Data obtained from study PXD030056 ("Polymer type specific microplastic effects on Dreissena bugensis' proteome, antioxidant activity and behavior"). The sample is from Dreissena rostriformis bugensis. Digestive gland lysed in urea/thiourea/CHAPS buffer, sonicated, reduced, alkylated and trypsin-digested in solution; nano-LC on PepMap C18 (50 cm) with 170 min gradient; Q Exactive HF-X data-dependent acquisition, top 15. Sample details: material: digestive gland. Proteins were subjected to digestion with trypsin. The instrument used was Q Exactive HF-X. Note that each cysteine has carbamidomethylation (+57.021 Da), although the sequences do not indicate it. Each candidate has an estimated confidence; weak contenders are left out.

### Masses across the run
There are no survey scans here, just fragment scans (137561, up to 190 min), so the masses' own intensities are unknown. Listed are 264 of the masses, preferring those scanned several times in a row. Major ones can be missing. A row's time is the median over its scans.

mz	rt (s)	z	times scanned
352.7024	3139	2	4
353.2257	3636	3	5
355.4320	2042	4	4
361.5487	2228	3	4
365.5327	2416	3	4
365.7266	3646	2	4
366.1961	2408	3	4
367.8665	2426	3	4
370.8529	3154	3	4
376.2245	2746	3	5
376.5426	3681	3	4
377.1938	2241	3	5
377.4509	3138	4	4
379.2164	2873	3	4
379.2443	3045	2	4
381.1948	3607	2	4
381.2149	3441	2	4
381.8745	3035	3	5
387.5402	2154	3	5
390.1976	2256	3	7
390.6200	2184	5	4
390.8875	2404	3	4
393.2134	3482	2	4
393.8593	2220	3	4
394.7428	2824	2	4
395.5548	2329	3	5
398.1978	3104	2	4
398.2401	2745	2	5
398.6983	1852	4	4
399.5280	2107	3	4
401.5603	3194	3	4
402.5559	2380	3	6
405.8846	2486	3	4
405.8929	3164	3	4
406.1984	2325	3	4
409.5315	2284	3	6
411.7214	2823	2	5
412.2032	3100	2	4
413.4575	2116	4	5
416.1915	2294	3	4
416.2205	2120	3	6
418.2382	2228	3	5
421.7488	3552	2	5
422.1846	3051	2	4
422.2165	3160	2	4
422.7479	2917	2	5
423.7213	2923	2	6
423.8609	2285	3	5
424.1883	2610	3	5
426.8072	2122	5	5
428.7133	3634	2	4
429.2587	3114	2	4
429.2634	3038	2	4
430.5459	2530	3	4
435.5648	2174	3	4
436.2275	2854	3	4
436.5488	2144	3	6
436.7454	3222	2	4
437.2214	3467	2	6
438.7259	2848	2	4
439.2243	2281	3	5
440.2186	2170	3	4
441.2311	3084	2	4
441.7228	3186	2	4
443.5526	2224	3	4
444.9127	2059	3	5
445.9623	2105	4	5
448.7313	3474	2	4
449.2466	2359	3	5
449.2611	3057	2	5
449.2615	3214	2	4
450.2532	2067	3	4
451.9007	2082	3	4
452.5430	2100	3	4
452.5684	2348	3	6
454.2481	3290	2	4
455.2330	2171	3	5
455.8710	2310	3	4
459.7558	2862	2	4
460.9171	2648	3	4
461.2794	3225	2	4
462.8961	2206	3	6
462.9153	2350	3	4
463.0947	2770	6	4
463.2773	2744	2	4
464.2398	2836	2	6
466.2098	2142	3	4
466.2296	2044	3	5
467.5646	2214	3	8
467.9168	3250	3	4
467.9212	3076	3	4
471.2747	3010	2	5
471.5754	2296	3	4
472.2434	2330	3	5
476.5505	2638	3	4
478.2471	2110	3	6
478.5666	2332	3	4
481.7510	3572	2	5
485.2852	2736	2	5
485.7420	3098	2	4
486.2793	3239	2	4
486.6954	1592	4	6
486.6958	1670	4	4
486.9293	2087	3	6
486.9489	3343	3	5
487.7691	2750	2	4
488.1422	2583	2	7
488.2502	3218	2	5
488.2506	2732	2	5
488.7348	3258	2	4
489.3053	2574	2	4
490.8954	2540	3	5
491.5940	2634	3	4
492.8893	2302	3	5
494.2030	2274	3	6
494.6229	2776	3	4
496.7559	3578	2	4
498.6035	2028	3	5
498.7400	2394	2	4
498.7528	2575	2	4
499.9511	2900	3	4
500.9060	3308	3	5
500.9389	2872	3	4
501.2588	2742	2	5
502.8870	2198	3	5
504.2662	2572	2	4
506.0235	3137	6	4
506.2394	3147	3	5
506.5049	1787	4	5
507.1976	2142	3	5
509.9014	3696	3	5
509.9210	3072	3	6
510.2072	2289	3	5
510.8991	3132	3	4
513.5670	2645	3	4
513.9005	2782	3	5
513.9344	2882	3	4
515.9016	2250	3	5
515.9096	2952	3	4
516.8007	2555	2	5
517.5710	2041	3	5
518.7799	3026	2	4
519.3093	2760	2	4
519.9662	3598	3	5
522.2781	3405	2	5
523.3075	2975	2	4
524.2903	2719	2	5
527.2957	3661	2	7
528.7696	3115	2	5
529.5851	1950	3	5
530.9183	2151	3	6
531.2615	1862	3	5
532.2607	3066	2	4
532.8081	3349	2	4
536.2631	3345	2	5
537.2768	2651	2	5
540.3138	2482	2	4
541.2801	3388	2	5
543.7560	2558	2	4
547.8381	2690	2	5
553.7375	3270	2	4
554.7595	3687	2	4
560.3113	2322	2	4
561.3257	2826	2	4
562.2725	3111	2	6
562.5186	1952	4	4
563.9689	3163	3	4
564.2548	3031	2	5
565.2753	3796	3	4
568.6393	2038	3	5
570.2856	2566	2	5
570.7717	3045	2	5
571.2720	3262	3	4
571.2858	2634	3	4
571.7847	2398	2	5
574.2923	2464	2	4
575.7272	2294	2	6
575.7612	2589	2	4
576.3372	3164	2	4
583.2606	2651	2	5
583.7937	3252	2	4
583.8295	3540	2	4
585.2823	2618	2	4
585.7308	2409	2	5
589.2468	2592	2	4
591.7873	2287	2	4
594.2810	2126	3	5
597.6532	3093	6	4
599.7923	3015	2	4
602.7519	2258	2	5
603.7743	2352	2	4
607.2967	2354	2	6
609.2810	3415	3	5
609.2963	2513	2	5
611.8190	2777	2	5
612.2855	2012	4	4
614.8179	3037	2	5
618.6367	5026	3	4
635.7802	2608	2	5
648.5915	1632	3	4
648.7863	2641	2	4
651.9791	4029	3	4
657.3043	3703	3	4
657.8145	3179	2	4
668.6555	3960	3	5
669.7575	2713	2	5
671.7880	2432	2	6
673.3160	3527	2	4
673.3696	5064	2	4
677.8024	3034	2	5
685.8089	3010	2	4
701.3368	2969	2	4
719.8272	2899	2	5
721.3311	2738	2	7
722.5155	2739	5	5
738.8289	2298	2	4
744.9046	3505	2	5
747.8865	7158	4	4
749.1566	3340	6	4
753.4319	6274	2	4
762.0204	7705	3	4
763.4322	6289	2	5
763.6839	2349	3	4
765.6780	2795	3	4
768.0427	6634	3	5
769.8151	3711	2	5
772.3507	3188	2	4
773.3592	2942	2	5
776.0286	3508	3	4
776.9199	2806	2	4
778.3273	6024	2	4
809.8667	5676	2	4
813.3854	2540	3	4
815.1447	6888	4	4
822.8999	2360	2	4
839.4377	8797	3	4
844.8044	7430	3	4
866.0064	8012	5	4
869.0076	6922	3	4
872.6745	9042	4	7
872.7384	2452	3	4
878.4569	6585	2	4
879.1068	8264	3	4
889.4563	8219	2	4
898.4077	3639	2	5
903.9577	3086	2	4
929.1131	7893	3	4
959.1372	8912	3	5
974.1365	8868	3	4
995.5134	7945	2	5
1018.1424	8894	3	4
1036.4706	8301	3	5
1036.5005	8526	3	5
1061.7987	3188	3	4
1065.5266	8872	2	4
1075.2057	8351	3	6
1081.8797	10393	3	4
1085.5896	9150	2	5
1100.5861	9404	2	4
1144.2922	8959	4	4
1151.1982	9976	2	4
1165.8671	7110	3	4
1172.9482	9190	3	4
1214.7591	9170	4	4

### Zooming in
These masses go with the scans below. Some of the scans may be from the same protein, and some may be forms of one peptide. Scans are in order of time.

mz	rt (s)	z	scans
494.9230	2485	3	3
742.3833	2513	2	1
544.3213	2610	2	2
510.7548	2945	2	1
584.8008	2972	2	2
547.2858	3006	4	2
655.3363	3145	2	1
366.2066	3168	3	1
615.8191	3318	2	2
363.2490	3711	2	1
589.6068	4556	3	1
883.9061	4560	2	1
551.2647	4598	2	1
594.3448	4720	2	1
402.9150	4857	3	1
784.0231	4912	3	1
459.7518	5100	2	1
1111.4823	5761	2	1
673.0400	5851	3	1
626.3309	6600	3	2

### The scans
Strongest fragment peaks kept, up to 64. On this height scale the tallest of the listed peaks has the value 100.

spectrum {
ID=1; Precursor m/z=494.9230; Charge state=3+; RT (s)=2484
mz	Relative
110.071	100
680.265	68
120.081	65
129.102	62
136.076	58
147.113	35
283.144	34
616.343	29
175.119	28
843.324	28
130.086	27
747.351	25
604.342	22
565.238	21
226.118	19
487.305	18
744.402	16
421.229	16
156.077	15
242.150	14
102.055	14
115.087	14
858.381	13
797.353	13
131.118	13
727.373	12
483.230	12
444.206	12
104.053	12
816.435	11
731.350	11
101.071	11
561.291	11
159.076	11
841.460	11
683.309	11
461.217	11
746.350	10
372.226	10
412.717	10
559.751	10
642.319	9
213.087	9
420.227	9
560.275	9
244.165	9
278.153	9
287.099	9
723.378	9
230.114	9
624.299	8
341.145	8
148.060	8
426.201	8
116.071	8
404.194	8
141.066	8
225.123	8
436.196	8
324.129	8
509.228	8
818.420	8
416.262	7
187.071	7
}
Interpretation: GEKEPTPQEAIQR
Confidence in the match: near certain, 99%
Protein: Uncharacterized protein (DPMN_174094, A0A9D4E2U0, Dreissena polymorpha)
Ion assignments: y5 = 616.343, y1 = 175.119, y4 = 487.305, y6 = 744.402, y7^2 = 421.229, imm(E) = 102.055, y6-NH3 = 727.373, b4 = 444.206, imm(Q) = 101.071, a2 = 159.076, y7 = 841.460, y7-NH3^2 = 412.717, b6 = 642.319, b6-H2O = 624.299, b4-H2O = 426.201, y3 = 416.262, b2 = 187.071

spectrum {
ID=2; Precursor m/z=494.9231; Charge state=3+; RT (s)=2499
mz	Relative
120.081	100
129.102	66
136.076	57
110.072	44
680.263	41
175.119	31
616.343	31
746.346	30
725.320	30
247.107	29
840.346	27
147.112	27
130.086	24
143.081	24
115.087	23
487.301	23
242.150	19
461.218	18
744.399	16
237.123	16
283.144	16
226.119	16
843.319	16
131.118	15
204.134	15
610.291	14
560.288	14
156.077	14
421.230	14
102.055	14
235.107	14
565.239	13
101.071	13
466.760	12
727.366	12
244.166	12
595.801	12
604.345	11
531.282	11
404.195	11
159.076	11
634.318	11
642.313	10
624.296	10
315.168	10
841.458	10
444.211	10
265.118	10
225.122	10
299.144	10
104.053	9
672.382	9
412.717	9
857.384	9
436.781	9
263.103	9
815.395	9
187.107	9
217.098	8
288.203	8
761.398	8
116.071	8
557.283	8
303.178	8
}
The same precursor as scan 1 and at about the same time. Shared peaks include that scan's b4, b6, y1, y4, y5, y6, y7 and y7^2.
Interpretation: GEKEPTPQEAIQR
Confidence in the match: near certain, 99%
Protein: Uncharacterized protein (DPMN_174094, A0A9D4E2U0, Dreissena polymorpha)
Ion assignments: y1 = 175.119, y5 = 616.343, y4 = 487.301, y6 = 744.399, y7^2 = 421.230, imm(E) = 102.055, imm(Q) = 101.071, a2 = 159.076, b6 = 642.313, b6-H2O = 624.296, b3 = 315.168, y7 = 841.458, b4 = 444.211, y7-NH3^2 = 412.717, y2 = 303.178

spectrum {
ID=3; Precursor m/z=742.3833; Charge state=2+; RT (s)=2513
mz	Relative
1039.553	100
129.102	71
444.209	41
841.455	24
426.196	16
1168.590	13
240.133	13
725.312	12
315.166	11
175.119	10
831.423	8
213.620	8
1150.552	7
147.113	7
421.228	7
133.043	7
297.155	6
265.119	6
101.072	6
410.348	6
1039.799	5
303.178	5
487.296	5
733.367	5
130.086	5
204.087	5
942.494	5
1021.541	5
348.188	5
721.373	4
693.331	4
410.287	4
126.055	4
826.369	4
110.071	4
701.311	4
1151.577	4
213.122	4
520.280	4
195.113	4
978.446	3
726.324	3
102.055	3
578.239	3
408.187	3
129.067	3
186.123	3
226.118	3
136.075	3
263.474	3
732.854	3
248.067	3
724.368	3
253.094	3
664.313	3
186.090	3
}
Interpretation: GEKEPTPQEAIQR picked at isotope +1
Confidence in the match: near certain, 99%
Protein: Uncharacterized protein (DPMN_174094, A0A9D4E2U0, Dreissena polymorpha)
Ion assignments: y9 = 1039.553, b4 = 444.209, y7 = 841.455, b4-H2O = 426.196, y10 = 1168.590, b3 = 315.166, y1 = 175.119, y7^2 = 421.228, b3-H2O = 297.155, imm(Q) = 101.072, y2 = 303.178, y4 = 487.296, p-NH3^2 = 733.367, y8 = 942.494, y9-H2O = 1021.541, y10-NH3 = 1151.577, y9^2 = 520.280, b9-H2O = 978.446, imm(E) = 102.055, int PQ = 226.118

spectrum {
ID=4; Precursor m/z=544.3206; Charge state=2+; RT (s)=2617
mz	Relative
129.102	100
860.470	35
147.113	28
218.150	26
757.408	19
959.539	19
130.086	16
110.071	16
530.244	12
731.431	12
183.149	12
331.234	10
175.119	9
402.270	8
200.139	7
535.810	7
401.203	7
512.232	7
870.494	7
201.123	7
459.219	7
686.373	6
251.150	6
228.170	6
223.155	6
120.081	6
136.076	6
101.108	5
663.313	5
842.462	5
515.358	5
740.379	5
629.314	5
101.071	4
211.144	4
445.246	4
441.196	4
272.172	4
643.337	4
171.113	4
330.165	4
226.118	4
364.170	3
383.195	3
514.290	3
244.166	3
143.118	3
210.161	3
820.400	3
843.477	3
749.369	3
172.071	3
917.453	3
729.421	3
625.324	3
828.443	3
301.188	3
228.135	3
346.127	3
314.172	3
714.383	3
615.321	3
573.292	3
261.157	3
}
Interpretation: KVESELAIAK
Confidence in the match: near certain, 99%
Protein: Uncharacterized protein (DPMN_174094, A0A9D4E2U0, Dreissena polymorpha)
Ion assignments: y1-H2O = 129.102, y8 = 860.470, y1 = 147.113, y2 = 218.150, b7 = 757.408, y9 = 959.539, y1-NH3 = 130.086, y7 = 731.431, y3 = 331.234, y4 = 402.270, y2-H2O = 200.139, p-NH3^2 = 535.810, int SELA = 401.203, b8 = 870.494, y2-NH3 = 201.123, b6 = 686.373, b2 = 228.170, a1 = 101.108, y8-H2O = 842.462, y5 = 515.358, b7-NH3 = 740.379, b2-NH3 = 211.144, int SEL = 330.165, b2-H2O = 210.161, int ESE = 346.127, int ELA = 314.172, b5 = 573.292

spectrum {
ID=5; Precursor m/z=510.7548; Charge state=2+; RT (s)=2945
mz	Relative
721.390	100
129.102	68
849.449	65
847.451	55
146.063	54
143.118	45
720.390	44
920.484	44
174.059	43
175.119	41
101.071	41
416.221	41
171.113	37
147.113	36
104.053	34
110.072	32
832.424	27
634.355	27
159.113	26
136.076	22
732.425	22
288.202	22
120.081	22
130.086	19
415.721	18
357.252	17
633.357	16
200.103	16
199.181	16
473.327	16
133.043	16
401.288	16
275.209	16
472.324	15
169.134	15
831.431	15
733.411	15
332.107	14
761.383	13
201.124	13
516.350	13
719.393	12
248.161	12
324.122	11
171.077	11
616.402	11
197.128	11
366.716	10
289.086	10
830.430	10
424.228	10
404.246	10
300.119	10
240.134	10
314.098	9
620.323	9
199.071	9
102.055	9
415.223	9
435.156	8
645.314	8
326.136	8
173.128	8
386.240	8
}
Interpretation: [Acetyl]-MDSELQKK
Confidence in the match: likely, 70%
Runners-up: other - long shot, 30%
Protein: Prefoldin subunit 6 (DPMN_151670, A0A9D4J4G8, Dreissena polymorpha), if the peptide is right
Ion assignments: y1-H2O = 129.102, y7 = 847.451, a1 = 146.063, b1 = 174.059, imm(Q) = 101.071, y1 = 147.113, imm(M) = 104.053, y6 = 732.425, y1-NH3 = 130.086, y7-NH3^2 = 415.721, y2 = 275.209, int DSE = 332.107, y4 = 516.350, y6^2 = 366.716, b2 = 289.086, y7-NH3 = 830.430, y7^2 = 424.228, int DSE-H2O = 314.098, imm(E) = 102.055, y7-H2O^2 = 415.223, y3-NH3 = 386.240

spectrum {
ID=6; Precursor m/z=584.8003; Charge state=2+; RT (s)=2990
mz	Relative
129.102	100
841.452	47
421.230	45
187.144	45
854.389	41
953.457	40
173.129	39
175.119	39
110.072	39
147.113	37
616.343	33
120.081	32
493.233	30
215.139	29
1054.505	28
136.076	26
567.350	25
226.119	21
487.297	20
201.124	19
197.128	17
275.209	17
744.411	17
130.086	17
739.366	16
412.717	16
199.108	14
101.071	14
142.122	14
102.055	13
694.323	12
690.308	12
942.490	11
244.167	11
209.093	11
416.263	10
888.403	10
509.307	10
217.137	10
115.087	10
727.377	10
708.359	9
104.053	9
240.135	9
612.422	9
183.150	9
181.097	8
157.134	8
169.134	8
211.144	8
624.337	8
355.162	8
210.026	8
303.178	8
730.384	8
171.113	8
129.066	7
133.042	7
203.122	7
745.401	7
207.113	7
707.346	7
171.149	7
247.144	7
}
Relative to scan 1, this peptide measures about 314.16 Da lighter. Recurring here: that scan's y1, y3, y4, y5, y7 and y7^2.
Interpretation: EPTPQEAIQR
Confidence in the match: near certain, 99%
Protein: Uncharacterized protein (DPMN_174094, A0A9D4E2U0, Dreissena polymorpha)
Ion assignments: y7 = 841.452, y7^2 = 421.230, y1 = 175.119, y5 = 616.343, y4 = 487.297, y7-NH3^2 = 412.717, a2 = 199.108, imm(Q) = 101.071, a1 = 102.055, b2-H2O = 209.093, y3 = 416.263, y6-NH3 = 727.377, int PQE = 355.162, y2 = 303.178

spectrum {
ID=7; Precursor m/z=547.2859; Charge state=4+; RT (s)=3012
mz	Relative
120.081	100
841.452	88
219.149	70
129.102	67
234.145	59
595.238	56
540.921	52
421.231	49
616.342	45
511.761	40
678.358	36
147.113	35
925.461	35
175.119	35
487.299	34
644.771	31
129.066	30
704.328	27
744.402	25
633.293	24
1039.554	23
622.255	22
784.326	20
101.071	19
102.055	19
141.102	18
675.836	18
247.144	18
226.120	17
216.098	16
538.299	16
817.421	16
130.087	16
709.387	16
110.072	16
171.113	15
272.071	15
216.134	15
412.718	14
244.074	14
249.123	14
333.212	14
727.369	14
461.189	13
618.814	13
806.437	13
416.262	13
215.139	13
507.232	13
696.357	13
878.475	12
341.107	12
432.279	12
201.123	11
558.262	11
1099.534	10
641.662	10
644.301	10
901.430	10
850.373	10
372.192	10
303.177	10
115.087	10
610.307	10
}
Against scan 2, the neutral mass is about 703.37 Da heavier. Recurring here: scan 2's y1, y2, y4, y5, y6, y7 and y7^2.
Interpretation: VFGSGQKGEKEPTPQEAIQR
Confidence in the match: near certain, 99%
Protein: Uncharacterized protein (DPMN_174094, A0A9D4E2U0, Dreissena polymorpha)
Ion assignments: imm(F) = 120.081, y7 = 841.452, a2 = 219.149, y7^2 = 421.231, y5 = 616.342, y1 = 175.119, y4 = 487.299, y6 = 744.402, y9 = 1039.554, imm(Q) = 101.071, imm(E) = 102.055, b2 = 247.144, int PQ = 226.120, y7-NH3^2 = 412.718, y6-NH3 = 727.369, y3 = 416.262, y19^3 = 696.357, b6-H2O = 558.262, b8-H2O^2 = 372.192, y2 = 303.177

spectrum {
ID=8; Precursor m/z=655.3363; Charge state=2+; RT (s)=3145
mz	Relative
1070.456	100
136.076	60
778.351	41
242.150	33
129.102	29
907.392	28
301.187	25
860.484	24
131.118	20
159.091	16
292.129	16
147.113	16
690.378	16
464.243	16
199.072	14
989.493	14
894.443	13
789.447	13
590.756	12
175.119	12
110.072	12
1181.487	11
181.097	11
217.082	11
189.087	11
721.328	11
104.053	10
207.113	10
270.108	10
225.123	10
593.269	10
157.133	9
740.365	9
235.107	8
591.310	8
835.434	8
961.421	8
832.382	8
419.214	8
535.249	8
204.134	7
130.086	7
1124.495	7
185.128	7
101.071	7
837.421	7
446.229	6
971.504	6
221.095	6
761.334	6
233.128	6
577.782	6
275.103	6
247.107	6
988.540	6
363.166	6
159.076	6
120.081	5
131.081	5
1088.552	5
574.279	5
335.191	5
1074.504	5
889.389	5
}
Interpretation: SAYQAVVQQTSK
Confidence in the match: near certain, 99%
Protein: MACPF domain-containing protein (DPMN_079745, A0A9D3YV13, Dreissena polymorpha)
Ion assignments: imm(Y) = 136.076, y1-H2O = 129.102, y8 = 860.484, y1 = 147.113, y6 = 690.378, y7 = 789.447, y5 = 591.310, y1-NH3 = 130.086, imm(Q) = 101.071, y4-NH3 = 446.229, y9 = 988.540, int AYQ = 363.166, b2 = 159.076, a2 = 131.081, y5-NH3 = 574.279, y3 = 335.191

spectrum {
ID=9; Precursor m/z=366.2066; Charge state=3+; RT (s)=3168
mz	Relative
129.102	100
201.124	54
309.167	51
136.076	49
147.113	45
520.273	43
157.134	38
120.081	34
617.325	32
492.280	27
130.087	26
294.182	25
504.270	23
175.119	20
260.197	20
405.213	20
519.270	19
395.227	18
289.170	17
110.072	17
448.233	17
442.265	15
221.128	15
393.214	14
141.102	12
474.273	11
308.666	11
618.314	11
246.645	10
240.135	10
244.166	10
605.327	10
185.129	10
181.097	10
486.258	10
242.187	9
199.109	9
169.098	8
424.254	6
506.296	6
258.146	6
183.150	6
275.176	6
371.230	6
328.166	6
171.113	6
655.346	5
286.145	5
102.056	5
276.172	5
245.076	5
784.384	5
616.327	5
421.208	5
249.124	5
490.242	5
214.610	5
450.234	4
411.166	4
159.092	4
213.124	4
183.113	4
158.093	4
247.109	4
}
Interpretation: ALKEYPTFK
Confidence in the match: near certain, 99%
Protein: MACPF domain-containing protein (DPMN_079745, A0A9D3YV13, Dreissena polymorpha)
Ion assignments: y1-H2O = 129.102, imm(Y) = 136.076, y1 = 147.113, a2 = 157.134, imm(F) = 120.081, y4 = 492.280, y1-NH3 = 130.087, y2 = 294.182, y3 = 395.227, y7-NH3^2 = 448.233, b4 = 442.265, b7-H2O^2 = 393.214, y4-H2O = 474.273, y4^2 = 246.645, b5 = 605.327, b2 = 185.129, b4-H2O = 424.254, int LKE = 371.230, y5 = 655.346, imm(E) = 102.056, y2-H2O = 276.172, y6 = 784.384, int KEY = 421.208, b4-NH3^2 = 213.124

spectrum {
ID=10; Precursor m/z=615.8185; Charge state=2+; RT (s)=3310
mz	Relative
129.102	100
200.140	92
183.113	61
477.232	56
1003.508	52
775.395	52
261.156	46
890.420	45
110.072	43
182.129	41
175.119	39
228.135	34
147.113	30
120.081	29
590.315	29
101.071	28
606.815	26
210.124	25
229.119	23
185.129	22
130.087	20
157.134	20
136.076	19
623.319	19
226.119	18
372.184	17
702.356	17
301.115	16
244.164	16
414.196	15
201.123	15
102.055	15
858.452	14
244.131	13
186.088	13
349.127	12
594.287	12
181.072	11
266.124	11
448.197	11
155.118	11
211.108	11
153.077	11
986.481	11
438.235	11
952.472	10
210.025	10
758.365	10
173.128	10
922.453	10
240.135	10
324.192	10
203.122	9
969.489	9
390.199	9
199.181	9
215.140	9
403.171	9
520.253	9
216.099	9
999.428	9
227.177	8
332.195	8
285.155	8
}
Interpretation: QVLDGQLSENK
Confidence in the match: near certain, 99%
Protein: Prefoldin subunit 6 (DPMN_151670, A0A9D4J4G8, Dreissena polymorpha)
Ion assignments: y1-H2O = 129.102, a2 = 200.140, int LS-H2O = 183.113, y4 = 477.232, y9 = 1003.508, y7 = 775.395, y2 = 261.156, y8 = 890.420, b2 = 228.135, y1 = 147.113, y5 = 590.315, a1 = 101.071, p-H2O^2 = 606.815, b2-H2O = 210.124, int LD = 229.119, y1-NH3 = 130.087, b6-H2O = 623.319, y3-H2O = 372.184, int DGQ = 301.115, int LDGQ = 414.196, int LS = 201.123, imm(E) = 102.055, y2-NH3 = 244.131, int GQ = 186.088, b2-NH3 = 211.108, y9-NH3 = 986.481, b4-H2O = 438.235, b9-H2O = 952.472, y7-NH3 = 758.365, int LS-CO = 173.128, b3-NH3 = 324.192, y3 = 390.199

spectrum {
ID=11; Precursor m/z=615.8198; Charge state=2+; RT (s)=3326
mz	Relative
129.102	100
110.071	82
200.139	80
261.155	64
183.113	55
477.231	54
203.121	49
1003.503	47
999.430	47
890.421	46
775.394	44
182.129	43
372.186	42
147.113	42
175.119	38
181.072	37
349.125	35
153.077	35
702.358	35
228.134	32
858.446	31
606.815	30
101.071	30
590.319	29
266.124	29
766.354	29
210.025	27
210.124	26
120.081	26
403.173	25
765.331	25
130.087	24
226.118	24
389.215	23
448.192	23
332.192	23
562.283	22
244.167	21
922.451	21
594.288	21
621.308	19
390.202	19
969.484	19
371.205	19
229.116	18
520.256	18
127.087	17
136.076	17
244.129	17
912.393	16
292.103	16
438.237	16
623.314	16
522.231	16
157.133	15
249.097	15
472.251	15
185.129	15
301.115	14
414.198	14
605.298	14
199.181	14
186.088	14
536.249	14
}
Same precursor as scan 10 and at about the same time. Recurring here: scan 10's y1, y2, y3, y4, y5, y7, y8 and y9.
Interpretation: QVLDGQLSENK
Confidence in the match: near certain, 99%
Protein: Prefoldin subunit 6 (DPMN_151670, A0A9D4J4G8, Dreissena polymorpha)
Ion assignments: y1-H2O = 129.102, a2 = 200.139, y2 = 261.155, y4 = 477.231, y9 = 1003.503, y8 = 890.421, y7 = 775.394, y3-H2O = 372.186, y1 = 147.113, b2 = 228.134, p-H2O^2 = 606.815, a1 = 101.071, y5 = 590.319, b2-H2O = 210.124, y1-NH3 = 130.087, y3 = 390.202, y2-NH3 = 244.129, b4-H2O = 438.237, b6-H2O = 623.314, int DGQ = 301.115, int LDGQ = 414.198

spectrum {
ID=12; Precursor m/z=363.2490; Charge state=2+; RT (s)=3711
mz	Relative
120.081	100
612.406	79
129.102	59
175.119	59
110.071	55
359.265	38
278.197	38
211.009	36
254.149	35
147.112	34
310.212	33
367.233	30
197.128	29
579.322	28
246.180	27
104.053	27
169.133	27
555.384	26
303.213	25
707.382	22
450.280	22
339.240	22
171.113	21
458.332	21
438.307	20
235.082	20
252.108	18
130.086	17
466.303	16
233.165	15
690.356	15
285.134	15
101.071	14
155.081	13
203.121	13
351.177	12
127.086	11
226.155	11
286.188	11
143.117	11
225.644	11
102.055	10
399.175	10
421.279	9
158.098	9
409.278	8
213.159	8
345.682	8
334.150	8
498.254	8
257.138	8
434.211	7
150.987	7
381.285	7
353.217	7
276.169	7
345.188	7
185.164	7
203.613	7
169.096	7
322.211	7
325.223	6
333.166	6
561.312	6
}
Interpretation: IGPVLVK
Confidence in the match: near certain, 99%
Protein: Prefoldin subunit 6 (DPMN_151670, A0A9D4J4G8, Dreissena polymorpha)
Ion assignments: y6 = 612.406, y1-H2O = 129.102, y3 = 359.265, y5^2 = 278.197, int GPV = 254.149, y1 = 147.112, int PVL = 310.212, b4 = 367.233, y2 = 246.180, y5 = 555.384, a4 = 339.240, b2 = 171.113, y4 = 458.332, y1-NH3 = 130.086, a2 = 143.117, int PVLV = 409.278

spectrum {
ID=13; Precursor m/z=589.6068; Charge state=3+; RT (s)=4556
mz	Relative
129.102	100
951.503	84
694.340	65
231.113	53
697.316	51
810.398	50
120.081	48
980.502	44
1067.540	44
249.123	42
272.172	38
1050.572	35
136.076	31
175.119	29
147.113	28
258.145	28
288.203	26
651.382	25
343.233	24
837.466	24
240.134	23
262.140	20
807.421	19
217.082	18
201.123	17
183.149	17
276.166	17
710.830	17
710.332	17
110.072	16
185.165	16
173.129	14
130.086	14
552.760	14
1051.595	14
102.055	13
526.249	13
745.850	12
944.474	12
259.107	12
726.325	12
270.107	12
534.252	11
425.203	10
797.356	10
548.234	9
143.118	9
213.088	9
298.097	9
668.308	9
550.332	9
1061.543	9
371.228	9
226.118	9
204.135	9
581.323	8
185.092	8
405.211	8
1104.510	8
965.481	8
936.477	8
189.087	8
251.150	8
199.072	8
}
Interpretation: EFASEVCHLPATYDK
Confidence in the match: near certain, 99%
Protein: MACPF domain-containing protein (DPMN_079745, A0A9D3YV13, Dreissena polymorpha)
Ion assignments: y1-H2O = 129.102, y6 = 694.340, imm(F) = 120.081, a2 = 249.123, imm(Y) = 136.076, y1 = 147.113, y2 = 262.140, y7 = 807.421, y12^2+i = 710.830, y12^2 = 710.332, imm(H) = 110.072, y1-NH3 = 130.086, y9^2 = 552.760, a1 = 102.055, y4 = 526.249, y13^2 = 745.850, y8 = 944.474, b2-H2O = 259.107, y3 = 425.203, int PATYD = 548.234, y9 = 1104.510
Probably co-isolated: KVNWTVLYR [z=2] - y1 = 175.119, y4 = 550.332, y5 = 651.382, y6 = 837.466, y7 = 951.503, y8 = 1050.572

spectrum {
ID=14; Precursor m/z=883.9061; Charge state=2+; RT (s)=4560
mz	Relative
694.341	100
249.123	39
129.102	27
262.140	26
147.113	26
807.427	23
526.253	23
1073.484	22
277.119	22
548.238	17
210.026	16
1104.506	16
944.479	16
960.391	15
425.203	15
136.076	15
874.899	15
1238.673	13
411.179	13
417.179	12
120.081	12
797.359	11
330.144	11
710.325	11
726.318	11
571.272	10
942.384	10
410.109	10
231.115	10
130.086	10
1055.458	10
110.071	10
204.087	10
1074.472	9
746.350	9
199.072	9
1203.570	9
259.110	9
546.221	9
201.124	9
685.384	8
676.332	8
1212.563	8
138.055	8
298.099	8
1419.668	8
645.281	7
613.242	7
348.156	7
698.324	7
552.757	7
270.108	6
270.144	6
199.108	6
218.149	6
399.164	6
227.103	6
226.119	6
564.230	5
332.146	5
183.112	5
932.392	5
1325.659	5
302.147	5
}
The same neutral mass as scan 13, at another charge and at about the same time. The peaks in common include scan 13's y3, y4, y6, y7, y8, y9, y9^2 and y12^2.
Interpretation: EFASEVCHLPATYDK
Confidence in the match: near certain, 99%
Protein: MACPF domain-containing protein (DPMN_079745, A0A9D3YV13, Dreissena polymorpha)
Ion assignments: y6 = 694.341, a2 = 249.123, y1-H2O = 129.102, y2 = 262.140, y1 = 147.113, y7 = 807.427, y4 = 526.253, b9 = 1073.484, b2 = 277.119, int PATYD = 548.238, y9 = 1104.506, y8 = 944.479, b8 = 960.391, y3 = 425.203, imm(Y) = 136.076, p-H2O^2 = 874.899, int CHL = 411.179, b4-H2O = 417.179, imm(F) = 120.081, b3-H2O = 330.144, y12^2 = 710.325, b8-H2O = 942.384, y1-NH3 = 130.086, b9-H2O = 1055.458, imm(H) = 110.071, y10 = 1203.570, b2-H2O = 259.110, b5-H2O = 546.221, y6-H2O = 676.332, int CH = 298.099, y12 = 1419.668, b6-H2O = 645.281, b3 = 348.156, y9^2 = 552.757, int PAT = 270.144, b5 = 564.230, a8 = 932.392

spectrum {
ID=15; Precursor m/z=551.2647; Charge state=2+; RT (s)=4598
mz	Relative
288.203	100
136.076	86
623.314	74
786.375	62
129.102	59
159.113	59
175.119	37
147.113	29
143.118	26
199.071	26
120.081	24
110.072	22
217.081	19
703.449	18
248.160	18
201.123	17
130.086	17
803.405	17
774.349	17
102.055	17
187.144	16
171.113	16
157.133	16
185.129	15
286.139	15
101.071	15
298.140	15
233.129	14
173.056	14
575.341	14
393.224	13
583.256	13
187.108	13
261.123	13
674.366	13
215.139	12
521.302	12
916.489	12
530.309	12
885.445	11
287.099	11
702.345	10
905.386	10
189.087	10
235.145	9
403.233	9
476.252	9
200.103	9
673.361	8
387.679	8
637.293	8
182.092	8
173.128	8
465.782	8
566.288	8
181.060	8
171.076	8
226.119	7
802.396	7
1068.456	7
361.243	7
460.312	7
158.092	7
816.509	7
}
Interpretation: ESVYGYDIR
Confidence in the match: near certain, 99%
Protein: Inositol 2-dehydrogenase (DPMN_133387, A0A9D4FU63, Dreissena polymorpha)
Ion assignments: y2 = 288.203, imm(Y) = 136.076, y5 = 623.314, y6 = 786.375, y1 = 175.119, b2-H2O = 199.071, b2 = 217.081, a1 = 102.055, b3-H2O = 298.140, y7 = 885.445, a2 = 189.087, y3 = 403.233, y4 = 566.288, y1-NH3 = 158.092

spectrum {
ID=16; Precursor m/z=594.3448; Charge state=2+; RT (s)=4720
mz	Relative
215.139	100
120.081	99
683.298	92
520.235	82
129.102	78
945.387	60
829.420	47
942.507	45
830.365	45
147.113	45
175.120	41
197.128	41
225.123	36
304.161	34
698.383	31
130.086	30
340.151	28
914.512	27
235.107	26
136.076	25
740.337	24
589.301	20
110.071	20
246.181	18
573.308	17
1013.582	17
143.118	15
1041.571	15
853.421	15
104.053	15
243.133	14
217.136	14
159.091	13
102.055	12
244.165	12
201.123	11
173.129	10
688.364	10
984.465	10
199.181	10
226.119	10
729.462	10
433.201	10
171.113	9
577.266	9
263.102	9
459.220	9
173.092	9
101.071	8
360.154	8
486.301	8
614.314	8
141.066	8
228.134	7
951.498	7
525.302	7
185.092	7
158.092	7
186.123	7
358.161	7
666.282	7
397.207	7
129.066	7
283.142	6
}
Interpretation: LRGIEEMLVK
Confidence in the match: likely, 75%
Runners-up: other - long shot, 25%
Protein: Uncharacterized protein (DPMN_174094, A0A9D4E2U0, Dreissena polymorpha), if the peptide is right
Ion assignments: y1-H2O = 129.102, b7 = 829.420, b8 = 942.507, y1 = 147.113, b6 = 698.383, y1-NH3 = 130.086, a8 = 914.512, y2 = 246.181, a9 = 1013.582, b9 = 1041.571, imm(M) = 104.053, imm(E) = 102.055

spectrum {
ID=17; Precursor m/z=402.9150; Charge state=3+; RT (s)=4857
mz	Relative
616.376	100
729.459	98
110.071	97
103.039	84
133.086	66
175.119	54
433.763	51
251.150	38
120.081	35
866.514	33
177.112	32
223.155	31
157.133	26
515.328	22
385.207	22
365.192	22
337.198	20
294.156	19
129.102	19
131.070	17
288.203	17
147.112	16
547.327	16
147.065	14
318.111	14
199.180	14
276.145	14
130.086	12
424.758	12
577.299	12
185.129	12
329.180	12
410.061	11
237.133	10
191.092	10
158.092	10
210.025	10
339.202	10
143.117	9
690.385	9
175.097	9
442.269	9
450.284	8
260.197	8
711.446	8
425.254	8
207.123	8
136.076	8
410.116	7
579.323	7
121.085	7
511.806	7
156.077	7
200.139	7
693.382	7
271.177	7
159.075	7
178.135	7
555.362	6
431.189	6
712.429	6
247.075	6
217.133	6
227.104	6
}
Interpretation: IAGVHLTNILR
Confidence in the match: near certain, 99%
Protein: Inositol 2-dehydrogenase (DPMN_133387, A0A9D4FU63, Dreissena polymorpha)
Ion assignments: y5 = 616.376, y6 = 729.459, imm(H) = 110.071, y1 = 175.119, y7^2 = 433.763, int HL = 251.150, y7 = 866.514, int HL-CO = 223.155, a2 = 157.133, y4 = 515.328, int AGVH = 365.192, int GVH = 294.156, y2 = 288.203, y10^2 = 547.327, y7-H2O^2 = 424.758, b2 = 185.129, int LTN = 329.180, int VH = 237.133, y1-NH3 = 158.092, int LTNI = 442.269, y6-H2O = 711.446, y7-NH3^2 = 425.254, y9^2 = 511.806, y2-NH3 = 271.177, y6-NH3 = 712.429

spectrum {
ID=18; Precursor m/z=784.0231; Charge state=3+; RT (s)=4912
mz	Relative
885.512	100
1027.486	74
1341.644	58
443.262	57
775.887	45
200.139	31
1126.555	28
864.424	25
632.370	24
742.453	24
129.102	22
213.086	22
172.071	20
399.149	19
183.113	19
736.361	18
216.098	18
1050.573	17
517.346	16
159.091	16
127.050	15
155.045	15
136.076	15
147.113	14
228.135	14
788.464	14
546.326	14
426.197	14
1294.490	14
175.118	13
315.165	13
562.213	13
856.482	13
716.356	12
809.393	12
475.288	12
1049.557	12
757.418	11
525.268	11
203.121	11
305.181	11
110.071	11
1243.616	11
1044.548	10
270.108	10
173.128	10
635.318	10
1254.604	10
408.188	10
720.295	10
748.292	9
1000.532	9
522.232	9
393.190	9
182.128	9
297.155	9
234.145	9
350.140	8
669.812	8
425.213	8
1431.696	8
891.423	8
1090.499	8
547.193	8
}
Interpretation: GNPDGEYWSTGGEDPGVDITRK
Confidence in the match: very likely, 90%
Protein: MACPF domain-containing protein (DPMN_079745, A0A9D3YV13, Dreissena polymorpha)
Ion assignments: y8 = 885.512, y8^2 = 443.262, y5 = 632.370, y1-H2O = 129.102, b2 = 172.071, int PDGE = 399.149, int TGG = 216.098, y4 = 517.346, imm(W) = 159.091, b2-NH3 = 155.045, imm(Y) = 136.076, y1 = 147.113, y7 = 788.464, int PDGEY = 562.213, y14^2 = 716.356, y15^2 = 809.393, y12 = 1243.616, int PDG = 270.108, int PDGEYW = 748.292, y9 = 1000.532, y14 = 1431.696
Probably co-isolated: QVSQVYQTIEMSR [z=2] - y1 = 175.118, b2 = 228.135, b3 = 315.165, y3 = 393.190, y4 = 522.232, y5 = 635.318, y6 = 736.361, y7 = 864.424, y8 = 1027.486, y9 = 1126.555, y10 = 1254.604, y11 = 1341.644

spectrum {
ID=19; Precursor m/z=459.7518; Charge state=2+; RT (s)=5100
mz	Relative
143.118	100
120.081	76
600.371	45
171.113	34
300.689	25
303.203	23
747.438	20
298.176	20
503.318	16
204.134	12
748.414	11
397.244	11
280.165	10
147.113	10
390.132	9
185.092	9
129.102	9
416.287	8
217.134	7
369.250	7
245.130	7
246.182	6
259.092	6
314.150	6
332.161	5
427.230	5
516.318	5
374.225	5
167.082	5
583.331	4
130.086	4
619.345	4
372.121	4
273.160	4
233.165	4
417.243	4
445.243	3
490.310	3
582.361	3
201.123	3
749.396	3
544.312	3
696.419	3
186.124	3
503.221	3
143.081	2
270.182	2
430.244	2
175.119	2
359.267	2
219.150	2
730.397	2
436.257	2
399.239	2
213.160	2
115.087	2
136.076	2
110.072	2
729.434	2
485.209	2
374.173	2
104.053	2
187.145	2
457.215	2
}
Interpretation: GIEEMLVK
Confidence in the match: very likely, 85%
Runners-up: other - long shot, 15%
Protein: Uncharacterized protein (DPMN_174094, A0A9D4E2U0, Dreissena polymorpha)
Ion assignments: a2 = 143.118, b2 = 171.113, y1 = 147.113, int EEM = 390.132, y1-H2O = 129.102, y2 = 246.182, y1-NH3 = 130.086, y5 = 619.345, int EEM-H2O = 372.121, y4 = 490.310, int IEEM = 503.221, y3 = 359.267, int EML = 374.173, imm(M) = 104.053

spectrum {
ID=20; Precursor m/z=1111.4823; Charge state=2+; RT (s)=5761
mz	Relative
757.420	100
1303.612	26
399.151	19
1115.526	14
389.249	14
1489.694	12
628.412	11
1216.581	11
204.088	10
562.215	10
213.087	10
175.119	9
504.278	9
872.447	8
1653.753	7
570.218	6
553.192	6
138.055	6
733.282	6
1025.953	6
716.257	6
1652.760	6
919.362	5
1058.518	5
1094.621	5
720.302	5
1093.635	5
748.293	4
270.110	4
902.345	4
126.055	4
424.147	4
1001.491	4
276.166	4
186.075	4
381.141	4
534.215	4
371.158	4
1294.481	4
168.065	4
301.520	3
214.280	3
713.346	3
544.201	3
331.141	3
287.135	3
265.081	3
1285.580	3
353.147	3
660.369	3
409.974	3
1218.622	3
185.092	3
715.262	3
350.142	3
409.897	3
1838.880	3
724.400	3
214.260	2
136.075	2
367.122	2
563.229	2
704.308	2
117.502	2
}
Compared with scan 18, the neutral mass is about 128.10 Da lighter. Shifted by that mass: scan 18's y4 to 389.249 (y3 here), y5 to 504.278 (y4 here), y7 to 660.369 (y6 here), y8 to 757.420 (y7 here), y9 to 872.447 (y8 here).
Interpretation: GNPDGEYWSTGGEDPGVDITR
Confidence in the match: near certain, 99%
Protein: MACPF domain-containing protein (DPMN_079745, A0A9D3YV13, Dreissena polymorpha)
Ion assignments: y7 = 757.420, y13 = 1303.612, int PDGE = 399.151, y11 = 1115.526, y3 = 389.249, y14 = 1489.694, y12 = 1216.581, int PDGEY = 562.215, int PD = 213.087, y1 = 175.119, y4 = 504.278, y8 = 872.447, y15+i = 1653.753, b6 = 570.218, b6-NH3 = 553.192, b7 = 733.282, y19^2 = 1025.953, b7-NH3 = 716.257, y15 = 1652.760, b8 = 919.362, y10 = 1058.518, int PDGEYW = 748.293, int PDG = 270.110, b5-NH3 = 424.147, y9 = 1001.491, y2 = 276.166, y6 = 660.369, int PD-CO = 185.092, b7-H2O = 715.262, imm(Y) = 136.075, b4-NH3 = 367.122

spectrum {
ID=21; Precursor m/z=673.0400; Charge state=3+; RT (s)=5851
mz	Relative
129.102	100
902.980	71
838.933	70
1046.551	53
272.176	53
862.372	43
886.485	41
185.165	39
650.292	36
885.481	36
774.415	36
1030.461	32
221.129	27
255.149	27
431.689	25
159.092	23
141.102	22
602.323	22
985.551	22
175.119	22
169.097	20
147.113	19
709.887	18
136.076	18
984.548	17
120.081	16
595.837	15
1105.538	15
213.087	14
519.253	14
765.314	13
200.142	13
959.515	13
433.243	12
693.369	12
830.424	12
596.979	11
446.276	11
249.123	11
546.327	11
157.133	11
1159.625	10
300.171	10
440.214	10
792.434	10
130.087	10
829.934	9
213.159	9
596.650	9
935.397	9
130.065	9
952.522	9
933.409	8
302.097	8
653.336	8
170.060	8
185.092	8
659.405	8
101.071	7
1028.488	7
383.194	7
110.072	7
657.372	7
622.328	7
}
Interpretation: LVKEELDRLEVAANVYR
Confidence in the match: near certain, 99%
Protein: Prefoldin subunit 6 (DPMN_151670, A0A9D4J4G8, Dreissena polymorpha)
Ion assignments: y15^2 = 902.980, y14^2 = 838.933, a2 = 185.165, y13^2 = 774.415, y15^3 = 602.323, y1 = 175.119, y12^2 = 709.887, imm(Y) = 136.076, y10^2 = 595.837, y6 = 693.369, y14-NH3^2 = 830.424, b5^2 = 300.171, y7 = 792.434, y14-H2O^2 = 829.934, b2 = 213.159, y16^2 = 952.522, y5 = 622.328
Probably co-isolated: KGFIGPGIDVPAPDMGTGER [z=3] - b4 = 446.276, y5 = 519.253, y6 = 650.292, b7 = 657.372, y7 = 765.314, y8 = 862.372, b9 = 885.481, y9 = 933.409, b10 = 984.548, y10 = 1030.461

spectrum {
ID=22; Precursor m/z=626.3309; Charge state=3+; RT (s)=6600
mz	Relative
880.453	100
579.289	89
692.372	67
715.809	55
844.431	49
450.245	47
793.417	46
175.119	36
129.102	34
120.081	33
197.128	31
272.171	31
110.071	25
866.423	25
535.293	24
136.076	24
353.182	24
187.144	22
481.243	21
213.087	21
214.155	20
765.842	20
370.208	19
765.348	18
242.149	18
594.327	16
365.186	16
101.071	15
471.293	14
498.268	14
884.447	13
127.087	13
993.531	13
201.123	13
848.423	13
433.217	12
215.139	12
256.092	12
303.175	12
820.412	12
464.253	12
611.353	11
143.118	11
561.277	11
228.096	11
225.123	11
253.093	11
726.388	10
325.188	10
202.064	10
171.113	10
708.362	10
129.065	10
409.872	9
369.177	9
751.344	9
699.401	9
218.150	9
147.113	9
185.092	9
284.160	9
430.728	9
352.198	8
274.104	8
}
Interpretation: QLQQIDGTLSTIEFQR
Confidence in the match: near certain, 99%
Protein: Uncharacterized protein (DPMN_174094, A0A9D4E2U0, Dreissena polymorpha)
Ion assignments: y7 = 880.453, y4 = 579.289, y5 = 692.372, y3 = 450.245, y6 = 793.417, y1 = 175.119, imm(F) = 120.081, int TL-H2O = 197.128, b3-NH3 = 353.182, int TL-CO = 187.144, b4-NH3 = 481.243, a2 = 214.155, b3 = 370.208, b2 = 242.149, b5-NH3 = 594.327, a1 = 101.071, b4 = 498.268, b8 = 884.447, y8 = 993.531, int LS = 201.123, y3-NH3 = 433.217, int TL = 215.139, int DGT-H2O = 256.092, y2 = 303.175, b5 = 611.353, y4-H2O = 561.277, b2-NH3 = 225.123, b6-H2O = 708.362, b3-H2O = 352.198, int DGT = 274.104

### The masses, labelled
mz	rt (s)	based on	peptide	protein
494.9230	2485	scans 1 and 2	GEKEPTPQEAIQR	Uncharacterized protein (A0A9D4E2U0)
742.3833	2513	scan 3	GEKEPTPQEAIQR picked at isotope +1	Uncharacterized protein (A0A9D4E2U0)
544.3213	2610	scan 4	KVESELAIAK	Uncharacterized protein (A0A9D4E2U0)
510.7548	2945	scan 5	[Acetyl]-MDSELQKK (uncertain)	Prefoldin subunit 6 (A0A9D4J4G8), if the peptide is right
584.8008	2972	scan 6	EPTPQEAIQR	Uncharacterized protein (A0A9D4E2U0)
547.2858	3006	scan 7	VFGSGQKGEKEPTPQEAIQR	Uncharacterized protein (A0A9D4E2U0)
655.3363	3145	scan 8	SAYQAVVQQTSK	MACPF domain-containing protein (A0A9D3YV13)
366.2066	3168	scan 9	ALKEYPTFK	MACPF domain-containing protein (A0A9D3YV13)
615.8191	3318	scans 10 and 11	QVLDGQLSENK	Prefoldin subunit 6 (A0A9D4J4G8)
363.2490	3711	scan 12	IGPVLVK	Prefoldin subunit 6 (A0A9D4J4G8)
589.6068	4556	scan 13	EFASEVCHLPATYDK	MACPF domain-containing protein (A0A9D3YV13)
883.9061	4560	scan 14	EFASEVCHLPATYDK	MACPF domain-containing protein (A0A9D3YV13)
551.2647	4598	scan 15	ESVYGYDIR	Inositol 2-dehydrogenase (A0A9D4FU63)
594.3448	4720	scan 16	LRGIEEMLVK (uncertain)	Uncharacterized protein (A0A9D4E2U0), if the peptide is right
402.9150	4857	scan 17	IAGVHLTNILR	Inositol 2-dehydrogenase (A0A9D4FU63)
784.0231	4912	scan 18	GNPDGEYWSTGGEDPGVDITRK	MACPF domain-containing protein (A0A9D3YV13)
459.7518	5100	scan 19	GIEEMLVK	Uncharacterized protein (A0A9D4E2U0)
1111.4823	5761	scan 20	GNPDGEYWSTGGEDPGVDITR	MACPF domain-containing protein (A0A9D3YV13)
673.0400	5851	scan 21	LVKEELDRLEVAANVYR	Prefoldin subunit 6 (A0A9D4J4G8)
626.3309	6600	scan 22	QLQQIDGTLSTIEFQR	Uncharacterized protein (A0A9D4E2U0)

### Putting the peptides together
- Scans 1, 2, 3, 4, 6, 7, 19 and 22: 6 peptides of Uncharacterized protein (DPMN_174094, A0A9D4E2U0, Dreissena polymorpha). These scans cover residues 11-30, 33-40, 48-57 and 80-95 of its 163 residues. Scan 16 may belong here too.
- Scans 8, 9, 13, 14, 18 and 20: 5 peptides of MACPF domain-containing protein (DPMN_079745, A0A9D3YV13, Dreissena polymorpha). These scans cover residues 72-93, 156-167, 201-215 and 356-364 of its 592 residues.
- Scans 10, 11, 12 and 21: 3 peptides of Prefoldin subunit 6 (DPMN_151670, A0A9D4J4G8, Dreissena polymorpha). These scans cover residues 32-59 and 61-67 of its 126 residues. Scan 5 may belong here too.
- Scans 15 and 17: 2 peptides of Inositol 2-dehydrogenase (DPMN_133387, A0A9D4FU63, Dreissena polymorpha). These scans cover residues 23-33 and 251-259 of its 350 residues.